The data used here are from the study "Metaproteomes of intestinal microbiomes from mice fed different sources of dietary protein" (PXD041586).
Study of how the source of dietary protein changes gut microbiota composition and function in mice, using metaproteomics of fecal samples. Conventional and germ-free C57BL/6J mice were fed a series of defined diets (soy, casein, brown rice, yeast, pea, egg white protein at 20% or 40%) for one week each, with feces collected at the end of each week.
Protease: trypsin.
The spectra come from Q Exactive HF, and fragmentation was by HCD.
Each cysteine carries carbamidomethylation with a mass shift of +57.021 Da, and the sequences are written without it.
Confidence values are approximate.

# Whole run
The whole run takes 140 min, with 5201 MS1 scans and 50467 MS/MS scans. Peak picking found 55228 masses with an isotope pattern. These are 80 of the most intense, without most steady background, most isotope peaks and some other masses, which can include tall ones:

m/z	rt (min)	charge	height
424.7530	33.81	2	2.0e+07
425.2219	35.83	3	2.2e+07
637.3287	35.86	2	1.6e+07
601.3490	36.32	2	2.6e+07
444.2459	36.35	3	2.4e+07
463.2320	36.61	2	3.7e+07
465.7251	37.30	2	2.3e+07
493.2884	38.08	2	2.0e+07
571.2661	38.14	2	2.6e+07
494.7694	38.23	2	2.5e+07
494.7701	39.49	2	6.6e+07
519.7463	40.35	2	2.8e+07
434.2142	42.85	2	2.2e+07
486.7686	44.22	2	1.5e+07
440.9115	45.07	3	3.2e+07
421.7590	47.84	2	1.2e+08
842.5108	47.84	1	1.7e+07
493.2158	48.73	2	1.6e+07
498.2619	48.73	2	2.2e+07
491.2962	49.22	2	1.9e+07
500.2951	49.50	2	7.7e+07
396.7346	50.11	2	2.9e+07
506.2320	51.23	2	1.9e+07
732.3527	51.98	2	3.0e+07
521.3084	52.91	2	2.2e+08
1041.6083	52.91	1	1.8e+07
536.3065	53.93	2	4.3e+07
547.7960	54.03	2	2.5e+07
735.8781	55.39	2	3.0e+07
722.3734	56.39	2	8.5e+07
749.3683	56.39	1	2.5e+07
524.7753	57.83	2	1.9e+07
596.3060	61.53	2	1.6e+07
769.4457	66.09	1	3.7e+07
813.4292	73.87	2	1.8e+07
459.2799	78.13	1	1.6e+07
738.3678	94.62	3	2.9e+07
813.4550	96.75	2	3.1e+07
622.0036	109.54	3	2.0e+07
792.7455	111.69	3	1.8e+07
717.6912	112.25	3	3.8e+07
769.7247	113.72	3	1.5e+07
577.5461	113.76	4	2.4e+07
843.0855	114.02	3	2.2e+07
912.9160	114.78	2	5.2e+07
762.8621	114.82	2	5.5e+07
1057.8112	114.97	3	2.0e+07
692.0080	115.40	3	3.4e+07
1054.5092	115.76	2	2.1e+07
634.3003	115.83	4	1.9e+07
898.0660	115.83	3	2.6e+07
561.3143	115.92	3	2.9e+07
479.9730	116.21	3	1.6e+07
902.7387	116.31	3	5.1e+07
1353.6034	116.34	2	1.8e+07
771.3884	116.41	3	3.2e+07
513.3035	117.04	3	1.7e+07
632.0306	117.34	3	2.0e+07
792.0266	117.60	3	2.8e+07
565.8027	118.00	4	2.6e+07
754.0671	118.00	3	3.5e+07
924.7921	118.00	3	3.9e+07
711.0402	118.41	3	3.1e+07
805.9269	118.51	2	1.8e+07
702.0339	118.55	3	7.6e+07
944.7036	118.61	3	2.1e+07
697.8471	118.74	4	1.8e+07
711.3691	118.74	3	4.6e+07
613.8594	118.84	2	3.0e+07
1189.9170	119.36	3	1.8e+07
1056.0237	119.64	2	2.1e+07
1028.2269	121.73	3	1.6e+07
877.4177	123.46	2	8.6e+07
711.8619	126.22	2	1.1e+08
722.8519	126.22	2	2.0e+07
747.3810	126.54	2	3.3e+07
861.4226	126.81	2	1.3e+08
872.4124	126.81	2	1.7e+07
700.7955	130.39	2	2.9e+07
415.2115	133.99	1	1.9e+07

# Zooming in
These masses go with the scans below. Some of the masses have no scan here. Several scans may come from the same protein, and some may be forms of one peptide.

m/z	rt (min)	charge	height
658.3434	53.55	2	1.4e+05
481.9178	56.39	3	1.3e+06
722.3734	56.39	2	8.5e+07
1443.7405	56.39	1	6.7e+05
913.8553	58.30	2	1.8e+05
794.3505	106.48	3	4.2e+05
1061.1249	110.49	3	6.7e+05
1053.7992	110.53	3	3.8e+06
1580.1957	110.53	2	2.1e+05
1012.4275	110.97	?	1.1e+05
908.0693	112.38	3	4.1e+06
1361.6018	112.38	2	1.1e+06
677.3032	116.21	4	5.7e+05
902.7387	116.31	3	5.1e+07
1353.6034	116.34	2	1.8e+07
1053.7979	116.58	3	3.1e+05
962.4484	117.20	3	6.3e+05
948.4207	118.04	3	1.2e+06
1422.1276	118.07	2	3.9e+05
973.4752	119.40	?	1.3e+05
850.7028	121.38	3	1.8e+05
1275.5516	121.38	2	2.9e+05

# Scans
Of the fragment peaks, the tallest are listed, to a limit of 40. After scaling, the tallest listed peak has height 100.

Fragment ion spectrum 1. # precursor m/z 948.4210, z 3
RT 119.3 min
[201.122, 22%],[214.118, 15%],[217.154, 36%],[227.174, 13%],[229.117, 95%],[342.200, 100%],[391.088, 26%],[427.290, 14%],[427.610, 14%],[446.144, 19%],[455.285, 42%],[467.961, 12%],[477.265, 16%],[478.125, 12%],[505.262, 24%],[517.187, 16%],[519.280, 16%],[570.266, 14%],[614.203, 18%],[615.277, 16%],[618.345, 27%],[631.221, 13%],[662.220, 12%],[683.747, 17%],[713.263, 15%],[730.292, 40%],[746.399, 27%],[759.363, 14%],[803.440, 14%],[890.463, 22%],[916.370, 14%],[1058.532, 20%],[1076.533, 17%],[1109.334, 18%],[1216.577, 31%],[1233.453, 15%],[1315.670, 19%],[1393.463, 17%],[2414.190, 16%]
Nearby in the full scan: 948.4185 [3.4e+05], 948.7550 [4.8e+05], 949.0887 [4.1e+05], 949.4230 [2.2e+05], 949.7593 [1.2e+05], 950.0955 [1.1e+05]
Ranked matches:
1. VEILYQGSWGTVCDDSWDTNDANVV (90%)
Peak assignments:
b3	342.200
b2	229.117
b4	455.285
y2	217.154
b11-H2O	1216.577
b6	746.399
b5	618.345
CDD internal	391.088
a2	201.122
b8	890.463
b9-H2O	1058.532
b12-H2O	1315.670
b9	1076.533
EILY internal	519.280
NV internal	214.118
a4	427.290
b7	803.440
IL internal	227.174
CDDS internal	478.125

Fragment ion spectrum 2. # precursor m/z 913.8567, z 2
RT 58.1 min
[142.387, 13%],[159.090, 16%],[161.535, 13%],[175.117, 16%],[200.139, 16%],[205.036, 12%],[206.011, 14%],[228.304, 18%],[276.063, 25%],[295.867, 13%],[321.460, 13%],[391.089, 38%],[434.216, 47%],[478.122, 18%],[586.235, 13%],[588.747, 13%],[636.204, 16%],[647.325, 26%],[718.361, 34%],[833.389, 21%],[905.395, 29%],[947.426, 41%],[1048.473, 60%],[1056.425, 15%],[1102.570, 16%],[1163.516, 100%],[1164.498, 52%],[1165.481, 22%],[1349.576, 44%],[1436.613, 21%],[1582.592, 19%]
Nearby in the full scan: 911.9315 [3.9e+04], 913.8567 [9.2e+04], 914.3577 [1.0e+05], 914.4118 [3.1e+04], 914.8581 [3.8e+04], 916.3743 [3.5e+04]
Ranked matches:
1. CDDSWDTNDANVVCR (99%)
Peak assignments:
y10	1163.516
y9	1048.473
y3	434.216
y11	1349.576
y8	947.426
b3	391.089
y6	718.361
y5	647.325
b2	276.063
y12	1436.613
y7	833.389
b4	478.122
y1	175.117
imm W	159.090

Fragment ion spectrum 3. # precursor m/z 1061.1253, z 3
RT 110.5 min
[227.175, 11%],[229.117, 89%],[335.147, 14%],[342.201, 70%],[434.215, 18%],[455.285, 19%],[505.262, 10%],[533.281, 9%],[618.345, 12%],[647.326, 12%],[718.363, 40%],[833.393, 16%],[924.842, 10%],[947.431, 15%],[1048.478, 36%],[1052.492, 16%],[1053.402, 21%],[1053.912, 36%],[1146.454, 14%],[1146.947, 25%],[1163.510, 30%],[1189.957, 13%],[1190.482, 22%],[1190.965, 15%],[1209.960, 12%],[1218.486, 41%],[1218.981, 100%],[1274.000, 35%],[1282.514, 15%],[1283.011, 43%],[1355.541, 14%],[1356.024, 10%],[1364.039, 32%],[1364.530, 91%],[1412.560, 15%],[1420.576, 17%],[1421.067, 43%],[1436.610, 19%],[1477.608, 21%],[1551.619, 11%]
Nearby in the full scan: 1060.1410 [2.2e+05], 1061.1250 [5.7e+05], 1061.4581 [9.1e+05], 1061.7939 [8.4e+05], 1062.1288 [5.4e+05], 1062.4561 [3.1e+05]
Relative to scan 1, this peptide measures about 338.11 Da heavier. The peaks in common include that scan's b2, b3, b4 and b5.
Ranked matches:
1. VEILYQGSWGTVCDDSWDTNDANVVCR, carrying a sodium ion in place of a proton (+21.982 Da) at an undetermined site (90%)
Peak assignments:
y21²⁺ M+1	1218.981
y23²⁺ M+1	1364.530
b2	229.117
b3	342.201
y22²⁺ M+1	1283.011
y24²⁺ M+1	1421.067
y21²⁺	1218.486
y6	718.363
y9	1048.478
y18²⁺ M+1	1053.912
y22-NH3²⁺	1274.000
y23²⁺	1364.039
y10	1163.510
y19²⁺ M+1	1146.947
y18²⁺	1053.402
b4	455.285
y12	1436.610
y3	434.215
y24²⁺	1420.576
y7	833.393
y8	947.431
y22²⁺	1282.514
y2	335.147
y19²⁺	1146.454
y23-NH3²⁺	1355.541
y20²⁺	1189.957
b5	618.345
y21-NH3²⁺	1209.960
y5	647.326
IL internal	227.175
y15²⁺	924.842
y4	533.281

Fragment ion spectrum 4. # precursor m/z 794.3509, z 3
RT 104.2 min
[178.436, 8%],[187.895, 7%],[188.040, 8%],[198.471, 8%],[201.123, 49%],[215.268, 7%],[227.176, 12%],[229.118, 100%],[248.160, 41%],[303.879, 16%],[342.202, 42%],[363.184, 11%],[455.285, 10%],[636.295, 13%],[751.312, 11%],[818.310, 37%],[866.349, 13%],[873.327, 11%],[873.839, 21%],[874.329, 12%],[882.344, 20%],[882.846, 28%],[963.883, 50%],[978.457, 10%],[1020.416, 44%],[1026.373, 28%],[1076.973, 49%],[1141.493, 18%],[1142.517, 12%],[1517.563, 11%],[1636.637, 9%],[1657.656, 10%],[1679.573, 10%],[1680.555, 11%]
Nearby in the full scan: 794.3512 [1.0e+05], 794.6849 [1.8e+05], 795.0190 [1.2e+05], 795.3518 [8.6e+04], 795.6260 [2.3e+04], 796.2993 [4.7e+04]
Ranked matches: no peptide assigned

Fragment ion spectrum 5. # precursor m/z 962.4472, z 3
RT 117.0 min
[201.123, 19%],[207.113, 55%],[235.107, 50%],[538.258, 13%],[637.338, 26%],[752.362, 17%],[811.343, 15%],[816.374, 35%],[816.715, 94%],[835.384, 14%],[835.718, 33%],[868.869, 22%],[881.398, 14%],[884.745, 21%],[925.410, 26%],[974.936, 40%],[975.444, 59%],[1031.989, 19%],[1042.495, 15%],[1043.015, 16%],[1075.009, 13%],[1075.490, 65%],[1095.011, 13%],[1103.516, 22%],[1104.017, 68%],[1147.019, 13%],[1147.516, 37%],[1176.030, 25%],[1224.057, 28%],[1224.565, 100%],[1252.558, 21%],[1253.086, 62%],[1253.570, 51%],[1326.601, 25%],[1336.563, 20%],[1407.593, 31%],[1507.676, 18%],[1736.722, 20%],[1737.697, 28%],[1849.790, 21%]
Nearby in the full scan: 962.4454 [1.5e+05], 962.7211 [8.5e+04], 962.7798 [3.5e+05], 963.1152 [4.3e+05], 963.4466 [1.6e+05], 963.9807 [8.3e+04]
Ranked matches:
1. AYFGPGSGSIVLDDVACTGHEDYLWR (99%)
Peak assignments:
y8	1075.490
y16²⁺ M+1	975.444
a2	207.113
b2	235.107
y16²⁺	974.936
y23³⁺ M+1	835.718
y11	1407.593
y22²⁺	1224.057
y15²⁺	925.410
y4	637.338
y14²⁺	868.869
y19²⁺	1103.516
y23²⁺	1252.558
y15	1849.790
y10	1336.563
y14	1736.722
SI internal	201.123
y5	752.362
y13²⁺	811.343
y23³⁺	835.384
y6	881.398
y19-NH3²⁺	1095.011
y18²⁺	1075.009
y8²⁺	538.258
y20²⁺	1147.019

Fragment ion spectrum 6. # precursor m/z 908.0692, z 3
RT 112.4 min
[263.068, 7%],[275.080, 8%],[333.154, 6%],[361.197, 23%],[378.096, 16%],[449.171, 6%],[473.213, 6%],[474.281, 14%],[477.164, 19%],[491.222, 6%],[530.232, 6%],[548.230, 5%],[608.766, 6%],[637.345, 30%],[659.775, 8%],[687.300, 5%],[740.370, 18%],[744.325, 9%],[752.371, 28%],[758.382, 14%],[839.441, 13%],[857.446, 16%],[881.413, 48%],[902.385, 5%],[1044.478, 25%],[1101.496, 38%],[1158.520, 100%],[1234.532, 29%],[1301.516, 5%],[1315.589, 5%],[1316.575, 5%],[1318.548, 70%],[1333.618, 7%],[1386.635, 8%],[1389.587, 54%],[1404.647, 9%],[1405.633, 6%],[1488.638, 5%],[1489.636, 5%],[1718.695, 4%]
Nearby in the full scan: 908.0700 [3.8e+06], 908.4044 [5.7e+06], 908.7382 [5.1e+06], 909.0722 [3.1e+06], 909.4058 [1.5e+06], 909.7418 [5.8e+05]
Ranked matches:
1. FGQGTGPIVM[+15.9949]DDVACGGYEDYLWR (99%)
Peak assignments:
y9	1158.520
y10	1318.548
y11	1389.587
y6	881.413
y8	1101.496
y4	637.345
b12	1234.532
y5	752.371
y7	1044.478
y2	361.197
VM[+15.9949]DD internal	477.164
b8-H2O	740.370
b9	857.446
M[+15.9949]DD internal	378.096
b8	758.382
y3	474.281
b9-H2O	839.441
b14	1404.647
b14-H2O	1386.635
y10²⁺	659.775
CGG internal	275.080
M[+15.9949]D internal	263.068
b13	1333.618
b5-H2O	473.213
b6-H2O	530.232
b3	333.154
b5	491.222
y12 M+1	1489.636
PIVM[+15.9949]DD internal	687.300
y12	1488.638
b13-H2O	1315.589
precursor-NH3³⁺	902.385
y10-NH3	1301.516
b13-NH3	1316.575
y14	1718.695

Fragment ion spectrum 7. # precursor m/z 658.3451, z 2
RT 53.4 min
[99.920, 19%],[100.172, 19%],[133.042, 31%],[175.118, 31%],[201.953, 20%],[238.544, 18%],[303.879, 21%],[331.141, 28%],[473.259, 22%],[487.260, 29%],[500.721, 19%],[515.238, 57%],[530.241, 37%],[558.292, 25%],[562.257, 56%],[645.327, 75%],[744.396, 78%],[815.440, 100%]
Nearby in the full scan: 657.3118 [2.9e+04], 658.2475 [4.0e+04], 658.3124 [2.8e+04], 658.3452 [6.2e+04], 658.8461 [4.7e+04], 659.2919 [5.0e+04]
Ranked matches:
1. LGCGLAVSAPGSAR (99%)
Peak assignments:
y9	815.440
y8	744.396
y7	645.327
y1	175.118
imm C(cam)	133.042
y5	487.260
b3	331.141
y6	558.292

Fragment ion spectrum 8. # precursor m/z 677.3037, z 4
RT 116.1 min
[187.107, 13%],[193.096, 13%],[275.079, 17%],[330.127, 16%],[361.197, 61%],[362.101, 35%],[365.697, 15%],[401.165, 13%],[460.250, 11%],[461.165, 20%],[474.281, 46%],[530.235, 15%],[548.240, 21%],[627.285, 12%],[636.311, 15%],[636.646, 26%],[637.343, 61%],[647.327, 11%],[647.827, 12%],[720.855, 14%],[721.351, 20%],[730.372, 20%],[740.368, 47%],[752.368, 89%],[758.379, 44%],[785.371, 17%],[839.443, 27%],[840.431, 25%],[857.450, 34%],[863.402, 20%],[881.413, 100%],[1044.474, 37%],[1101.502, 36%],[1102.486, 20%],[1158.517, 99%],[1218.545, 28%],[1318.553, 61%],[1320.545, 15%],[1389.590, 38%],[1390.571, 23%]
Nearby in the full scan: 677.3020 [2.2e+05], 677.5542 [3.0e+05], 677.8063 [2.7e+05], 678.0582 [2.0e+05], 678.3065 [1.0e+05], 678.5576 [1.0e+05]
Compared with scan 6, this peptide measures about 16.00 Da lighter. Shared peaks include scan 6's y4, y5, y6, y7, y8, y9, y10 and y11. Moved by the same mass: that scan's b12 to 1218.545.
Ranked matches:
1. FGQGTGPIVMDDVACGGYEDYLWR (99%)
Peak assignments:
y6	881.413
y9	1158.517
y5	752.368
y4	637.343
y2	361.197
y10	1318.553
b8-H2O	740.368
y3	474.281
b8	758.379
y11	1389.590
y7	1044.474
y8	1101.502
MDD internal	362.101
b9	857.450
b12	1218.545
b9-H2O	839.443
b9-NH3	840.431
b6	548.240
y6-H2O	863.402
VMDD internal	461.165
CGG internal	275.079
DDV internal	330.127
b6-H2O	530.235
DDVA internal	401.165
b7-H2O	627.285

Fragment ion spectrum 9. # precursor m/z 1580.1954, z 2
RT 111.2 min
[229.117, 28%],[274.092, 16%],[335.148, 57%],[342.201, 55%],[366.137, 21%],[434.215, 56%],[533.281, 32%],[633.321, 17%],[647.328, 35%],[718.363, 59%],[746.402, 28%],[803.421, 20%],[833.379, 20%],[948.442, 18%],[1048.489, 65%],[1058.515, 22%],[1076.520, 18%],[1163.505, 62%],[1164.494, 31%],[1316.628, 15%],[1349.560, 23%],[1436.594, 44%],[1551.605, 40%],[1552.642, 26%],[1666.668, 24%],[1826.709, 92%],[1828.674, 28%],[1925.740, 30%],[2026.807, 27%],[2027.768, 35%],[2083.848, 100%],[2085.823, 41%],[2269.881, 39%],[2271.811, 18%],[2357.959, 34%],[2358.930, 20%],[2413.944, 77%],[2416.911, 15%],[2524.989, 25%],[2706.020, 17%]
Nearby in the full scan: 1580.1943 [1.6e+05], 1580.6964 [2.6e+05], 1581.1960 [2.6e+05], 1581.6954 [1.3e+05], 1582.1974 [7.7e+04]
Against scan 3, the neutral mass is about 21.98 Da lighter. Shared peaks include scan 3's y3, y4, y5, y6, y7, y9, y10 and y12.
Ranked matches:
1. VEILYQGSWGTVCDDSWDTNDANVVCR (99%)
Peak assignments:
y18	2083.848
y15	1826.709
y21	2413.944
y9	1048.489
y10	1163.505
y6	718.363
y2	335.148
y3	434.215
b3	342.201
y12	1436.594
y19	2269.881
y5	647.328
y4	533.281
y16	1925.740
b2	229.117
b6	746.402
y17	2026.807
y22-NH3	2524.989
y14	1666.668
y11	1349.560
b9-H2O	1058.515
b7	803.421
y7	833.379
b9	1076.520
b12-NH3	1316.628

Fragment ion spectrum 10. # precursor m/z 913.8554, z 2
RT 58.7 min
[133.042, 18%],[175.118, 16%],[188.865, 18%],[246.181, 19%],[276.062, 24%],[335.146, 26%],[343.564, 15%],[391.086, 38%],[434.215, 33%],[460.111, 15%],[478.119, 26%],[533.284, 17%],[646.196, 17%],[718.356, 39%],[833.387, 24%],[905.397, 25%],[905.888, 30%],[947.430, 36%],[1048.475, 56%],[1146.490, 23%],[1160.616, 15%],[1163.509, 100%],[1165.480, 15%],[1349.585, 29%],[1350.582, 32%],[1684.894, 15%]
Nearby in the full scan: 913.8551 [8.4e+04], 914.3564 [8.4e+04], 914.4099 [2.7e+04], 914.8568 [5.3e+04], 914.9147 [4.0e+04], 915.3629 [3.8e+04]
Same precursor as scan 2. Shared peaks include that scan's y1, y3, y6, y7, y8, y9, y10 and y11.
Ranked matches:
1. CDDSWDTNDANVVCR (99%)
Peak assignments:
y10	1163.509
y9	1048.475
y6	718.356
b3	391.086
y8	947.430
y3	434.215
y11 M+1	1350.582
y11	1349.585
y2	335.146
b4	478.119
y7	833.387
b2	276.062
y10-NH3	1146.490
a1	133.042
b5-H2O	646.196
y4	533.284
y1	175.118
b4-H2O	460.111

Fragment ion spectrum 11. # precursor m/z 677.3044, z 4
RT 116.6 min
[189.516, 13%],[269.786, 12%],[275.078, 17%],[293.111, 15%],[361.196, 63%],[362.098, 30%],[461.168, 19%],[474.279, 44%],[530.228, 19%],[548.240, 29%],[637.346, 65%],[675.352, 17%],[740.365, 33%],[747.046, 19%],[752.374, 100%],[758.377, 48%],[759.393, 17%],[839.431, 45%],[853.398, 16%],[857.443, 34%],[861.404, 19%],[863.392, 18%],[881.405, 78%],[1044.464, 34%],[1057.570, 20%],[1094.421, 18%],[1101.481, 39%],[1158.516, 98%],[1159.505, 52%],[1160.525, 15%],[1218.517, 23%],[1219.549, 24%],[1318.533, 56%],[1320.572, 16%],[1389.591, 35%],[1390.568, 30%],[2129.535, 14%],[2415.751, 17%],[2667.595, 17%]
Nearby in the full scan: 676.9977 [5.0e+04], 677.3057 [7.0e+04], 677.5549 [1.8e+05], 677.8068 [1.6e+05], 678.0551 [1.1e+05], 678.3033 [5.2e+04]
The same precursor as scan 8 and at about the same time. Shared peaks include that scan's y4, y5, y6, y7, y8, y9, y10 and y11.
Ranked matches:
1. FGQGTGPIVMDDVACGGYEDYLWR (99%)
Peak assignments:
y5	752.374
y9	1158.516
y6	881.405
y4	637.346
y2	361.196
y10	1318.533
b8	758.377
b9-H2O	839.431
y3	474.279
y8	1101.481
y11	1389.591
b9	857.443
y7	1044.464
b8-H2O	740.365
MDD internal	362.098
b6	548.240
b12	1218.517
b6-H2O	530.228
VMDD internal	461.168
y6-H2O	863.392
CGG internal	275.078
YE internal	293.111

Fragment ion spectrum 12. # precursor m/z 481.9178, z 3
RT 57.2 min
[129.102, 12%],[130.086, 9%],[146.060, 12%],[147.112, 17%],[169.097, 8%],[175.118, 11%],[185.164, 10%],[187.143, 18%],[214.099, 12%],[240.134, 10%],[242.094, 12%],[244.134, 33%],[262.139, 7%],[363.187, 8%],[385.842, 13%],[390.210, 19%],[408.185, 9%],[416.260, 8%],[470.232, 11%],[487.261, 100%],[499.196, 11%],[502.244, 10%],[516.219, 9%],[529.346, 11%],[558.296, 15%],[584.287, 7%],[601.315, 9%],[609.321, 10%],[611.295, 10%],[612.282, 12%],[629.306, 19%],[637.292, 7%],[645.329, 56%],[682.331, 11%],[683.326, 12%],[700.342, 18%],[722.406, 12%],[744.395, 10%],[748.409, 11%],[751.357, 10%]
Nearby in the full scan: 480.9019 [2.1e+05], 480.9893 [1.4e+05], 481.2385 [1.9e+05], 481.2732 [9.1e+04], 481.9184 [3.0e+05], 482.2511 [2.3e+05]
Against scan 7, this peptide measures about 128.06 Da heavier. The peaks in common include scan 7's y1, y5, y6, y7 and y8.
Ranked matches:
1. QLGCGLAVSAPGSAR (99%)
Peak assignments:
y5	487.261
y7	645.329
y5²⁺	244.134
y4	390.210
b6	629.306
b7	700.342
y6	558.296
b6-NH3	612.282
b5-NH3	499.196
y1	175.118
y5-NH3	470.232
b7-H2O	682.331
y8	744.395
b6-H2O	611.295
b5	516.219
AP internal	169.097

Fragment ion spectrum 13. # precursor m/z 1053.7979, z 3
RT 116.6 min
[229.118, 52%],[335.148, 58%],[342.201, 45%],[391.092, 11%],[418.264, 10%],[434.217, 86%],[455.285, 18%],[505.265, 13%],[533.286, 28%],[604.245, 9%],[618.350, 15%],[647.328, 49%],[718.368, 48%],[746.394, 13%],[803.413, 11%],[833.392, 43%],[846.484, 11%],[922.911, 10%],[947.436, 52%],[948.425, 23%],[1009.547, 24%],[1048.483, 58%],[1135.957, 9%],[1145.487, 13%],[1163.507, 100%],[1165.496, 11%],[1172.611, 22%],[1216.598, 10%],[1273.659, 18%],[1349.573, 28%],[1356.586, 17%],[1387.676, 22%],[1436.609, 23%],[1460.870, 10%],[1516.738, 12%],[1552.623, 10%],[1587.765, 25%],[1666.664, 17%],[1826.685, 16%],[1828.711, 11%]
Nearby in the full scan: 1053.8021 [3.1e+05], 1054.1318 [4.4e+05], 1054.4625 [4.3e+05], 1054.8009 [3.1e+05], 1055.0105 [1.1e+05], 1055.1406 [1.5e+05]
The same neutral mass as scan 9, in a different charge state, but 5 min later. The peaks in common include that scan's y6, y7, y9, y10, y11, y12, y14 and y15.
Ranked matches:
1. VEILYQGSWGTVCDDSWDTNDANVVCR (99%)
Peak assignments:
y10	1163.507
y3	434.217
y2	335.148
y9	1048.483
y8	947.436
b2	229.118
y5	647.328
y6	718.368
b3	342.201
y7	833.392
y11	1349.573
y4	533.286
y12	1436.609
b4	455.285
y14	1666.664
y15	1826.685
b5	618.350
y10-H2O	1145.487
CDD internal	391.092
b11-H2O	1216.598

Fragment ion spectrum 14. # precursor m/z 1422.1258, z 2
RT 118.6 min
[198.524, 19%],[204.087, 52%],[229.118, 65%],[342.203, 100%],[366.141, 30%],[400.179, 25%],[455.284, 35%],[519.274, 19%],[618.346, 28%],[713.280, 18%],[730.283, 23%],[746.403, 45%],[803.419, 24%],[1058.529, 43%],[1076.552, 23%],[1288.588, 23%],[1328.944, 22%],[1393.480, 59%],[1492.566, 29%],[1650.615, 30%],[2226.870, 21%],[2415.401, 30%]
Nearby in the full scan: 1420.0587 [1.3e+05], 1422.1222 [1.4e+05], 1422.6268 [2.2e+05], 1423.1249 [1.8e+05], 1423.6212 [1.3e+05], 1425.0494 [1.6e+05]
The same neutral mass as scan 1, in a different charge state. Shared peaks include scan 1's b2, b3, b4, b5, b6 and b9.
Ranked matches:
1. VEILYQGSWGTVCDDSWDTNDANVV (90%)
Peak assignments:
b3	342.203
b2	229.118
b6	746.403
b9-H2O	1058.529
b4	455.284
y13-H2O	1492.566
b5	618.346
DANV internal	400.179
b7	803.419
b9	1076.552

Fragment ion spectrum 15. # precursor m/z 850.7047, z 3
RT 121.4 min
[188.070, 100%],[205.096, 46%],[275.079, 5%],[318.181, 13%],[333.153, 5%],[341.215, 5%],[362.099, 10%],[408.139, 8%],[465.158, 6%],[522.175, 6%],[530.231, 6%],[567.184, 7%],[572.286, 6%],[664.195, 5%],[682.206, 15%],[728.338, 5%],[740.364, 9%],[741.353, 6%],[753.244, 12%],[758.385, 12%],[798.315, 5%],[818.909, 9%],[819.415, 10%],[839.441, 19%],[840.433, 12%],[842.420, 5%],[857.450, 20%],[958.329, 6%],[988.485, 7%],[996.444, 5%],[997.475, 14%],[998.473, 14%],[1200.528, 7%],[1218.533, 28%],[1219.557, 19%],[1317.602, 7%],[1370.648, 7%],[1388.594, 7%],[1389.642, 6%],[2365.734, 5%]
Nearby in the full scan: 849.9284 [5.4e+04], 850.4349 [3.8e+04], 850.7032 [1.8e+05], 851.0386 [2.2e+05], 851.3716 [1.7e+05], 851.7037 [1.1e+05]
Relative to scan 8, the neutral mass is about 156.09 Da lighter. Recurring here: scan 8's b8, b9 and b12. Shifted by that mass: that scan's y3 to 318.181 (y2 here).
Ranked matches:
1. FGQGTGPIVMDDVACGGYEDYLW (90%)
Peak assignments:
b2	205.096
b12	1218.533
b9	857.450
b9-H2O	839.441
y2	318.181
b9-NH3	840.433
b8	758.385
MDD internal	362.099
b8-H2O	740.364
YED internal	408.139
b13	1317.602
b10	988.485
b12-H2O	1200.528
b14-H2O	1370.648
b8-NH3	741.353
GYED internal	465.158
b6-H2O	530.231
CGG internal	275.079
b3	333.153

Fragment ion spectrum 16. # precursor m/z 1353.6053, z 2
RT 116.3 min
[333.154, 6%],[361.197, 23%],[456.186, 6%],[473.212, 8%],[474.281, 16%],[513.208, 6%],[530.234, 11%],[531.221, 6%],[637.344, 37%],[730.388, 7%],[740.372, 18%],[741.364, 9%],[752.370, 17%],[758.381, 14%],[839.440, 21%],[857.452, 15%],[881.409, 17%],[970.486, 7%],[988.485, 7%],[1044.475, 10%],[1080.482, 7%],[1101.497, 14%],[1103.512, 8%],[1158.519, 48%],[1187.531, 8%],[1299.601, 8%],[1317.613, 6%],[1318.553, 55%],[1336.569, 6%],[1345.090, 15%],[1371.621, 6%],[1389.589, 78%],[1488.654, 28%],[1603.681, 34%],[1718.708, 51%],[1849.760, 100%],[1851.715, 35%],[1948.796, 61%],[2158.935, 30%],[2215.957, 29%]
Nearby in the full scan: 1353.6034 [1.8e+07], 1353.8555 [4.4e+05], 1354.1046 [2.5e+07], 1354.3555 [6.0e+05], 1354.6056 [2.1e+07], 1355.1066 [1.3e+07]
The same neutral mass as scan 11, in a different charge state and at about the same time. The peaks in common include that scan's y4, y5, y6, y7, y8, y9, y10 and y11.
Ranked matches:
1. FGQGTGPIVMDDVACGGYEDYLWR (99%)
Peak assignments:
y15	1849.760
y11	1389.589
y16	1948.796
y10	1318.553
y14	1718.708
y9	1158.519
y4	637.344
y13	1603.681
y18	2158.935
y19	2215.957
y12	1488.654
y2	361.197
b9-H2O	839.440
b8-H2O	740.372
y5	752.370
y6	881.409
y3	474.281
b9	857.452
precursor-NH3²⁺	1345.090
y8	1101.497
b8	758.381
b6-H2O	530.234
y7	1044.475
b5-H2O	473.212
b13-H2O	1299.601
y21²⁺	1187.531
b11	1103.512
b10-H2O	970.486
b10	988.485
a8	730.388
b3	333.154
b6-NH3	531.221
b14-NH3	1371.621
b13	1317.613

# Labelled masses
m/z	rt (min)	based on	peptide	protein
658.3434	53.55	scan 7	LGCGLAVSAPGSAR	Dmbt1
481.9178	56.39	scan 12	QLGCGLAVSAPGSAR	Dmbt1
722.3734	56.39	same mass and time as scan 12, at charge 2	QLGCGLAVSAPGSAR	Dmbt1
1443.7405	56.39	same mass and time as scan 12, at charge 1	QLGCGLAVSAPGSAR	Dmbt1
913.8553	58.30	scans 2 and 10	CDDSWDTNDANVVCR	Dmbt1
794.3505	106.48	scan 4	unlabelled	-
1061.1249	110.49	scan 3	VEILYQGSWGTVCDDSWDTNDANVVCR plus a sodium ion in place of a proton (+21.982 Da), site not determined	Dmbt1
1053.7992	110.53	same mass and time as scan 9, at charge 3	VEILYQGSWGTVCDDSWDTNDANVVCR	Dmbt1
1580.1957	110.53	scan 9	VEILYQGSWGTVCDDSWDTNDANVVCR	Dmbt1
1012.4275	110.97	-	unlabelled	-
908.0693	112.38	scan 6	FGQGTGPIVM[+15.9949]DDVACGGYEDYLWR	Dmbt1
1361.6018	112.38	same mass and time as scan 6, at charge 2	FGQGTGPIVM[+15.9949]DDVACGGYEDYLWR	Dmbt1
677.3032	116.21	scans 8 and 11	FGQGTGPIVMDDVACGGYEDYLWR	Dmbt1
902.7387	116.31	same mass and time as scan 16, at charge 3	FGQGTGPIVMDDVACGGYEDYLWR	Dmbt1
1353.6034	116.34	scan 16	FGQGTGPIVMDDVACGGYEDYLWR	Dmbt1
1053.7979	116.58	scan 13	VEILYQGSWGTVCDDSWDTNDANVVCR	Dmbt1
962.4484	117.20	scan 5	AYFGPGSGSIVLDDVACTGHEDYLWR	Dmbt1
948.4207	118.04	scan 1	VEILYQGSWGTVCDDSWDTNDANVV	Dmbt1
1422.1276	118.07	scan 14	VEILYQGSWGTVCDDSWDTNDANVV	Dmbt1
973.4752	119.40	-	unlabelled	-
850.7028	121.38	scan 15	FGQGTGPIVMDDVACGGYEDYLW	Dmbt1
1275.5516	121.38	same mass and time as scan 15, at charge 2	FGQGTGPIVMDDVACGGYEDYLW	Dmbt1

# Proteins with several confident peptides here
- Scans 1, 2, 3, 5, 6, 7, 8, 9, 10, 11, 12, 13, 14, 15 and 16: 8 peptides of Scavenger receptor cysteine-rich domain-containing protein DMBT1 (Dmbt1, Q60997, Mus musculus). These scans cover residues 337-363, 377-402 and 503-541 of its 2085 residues.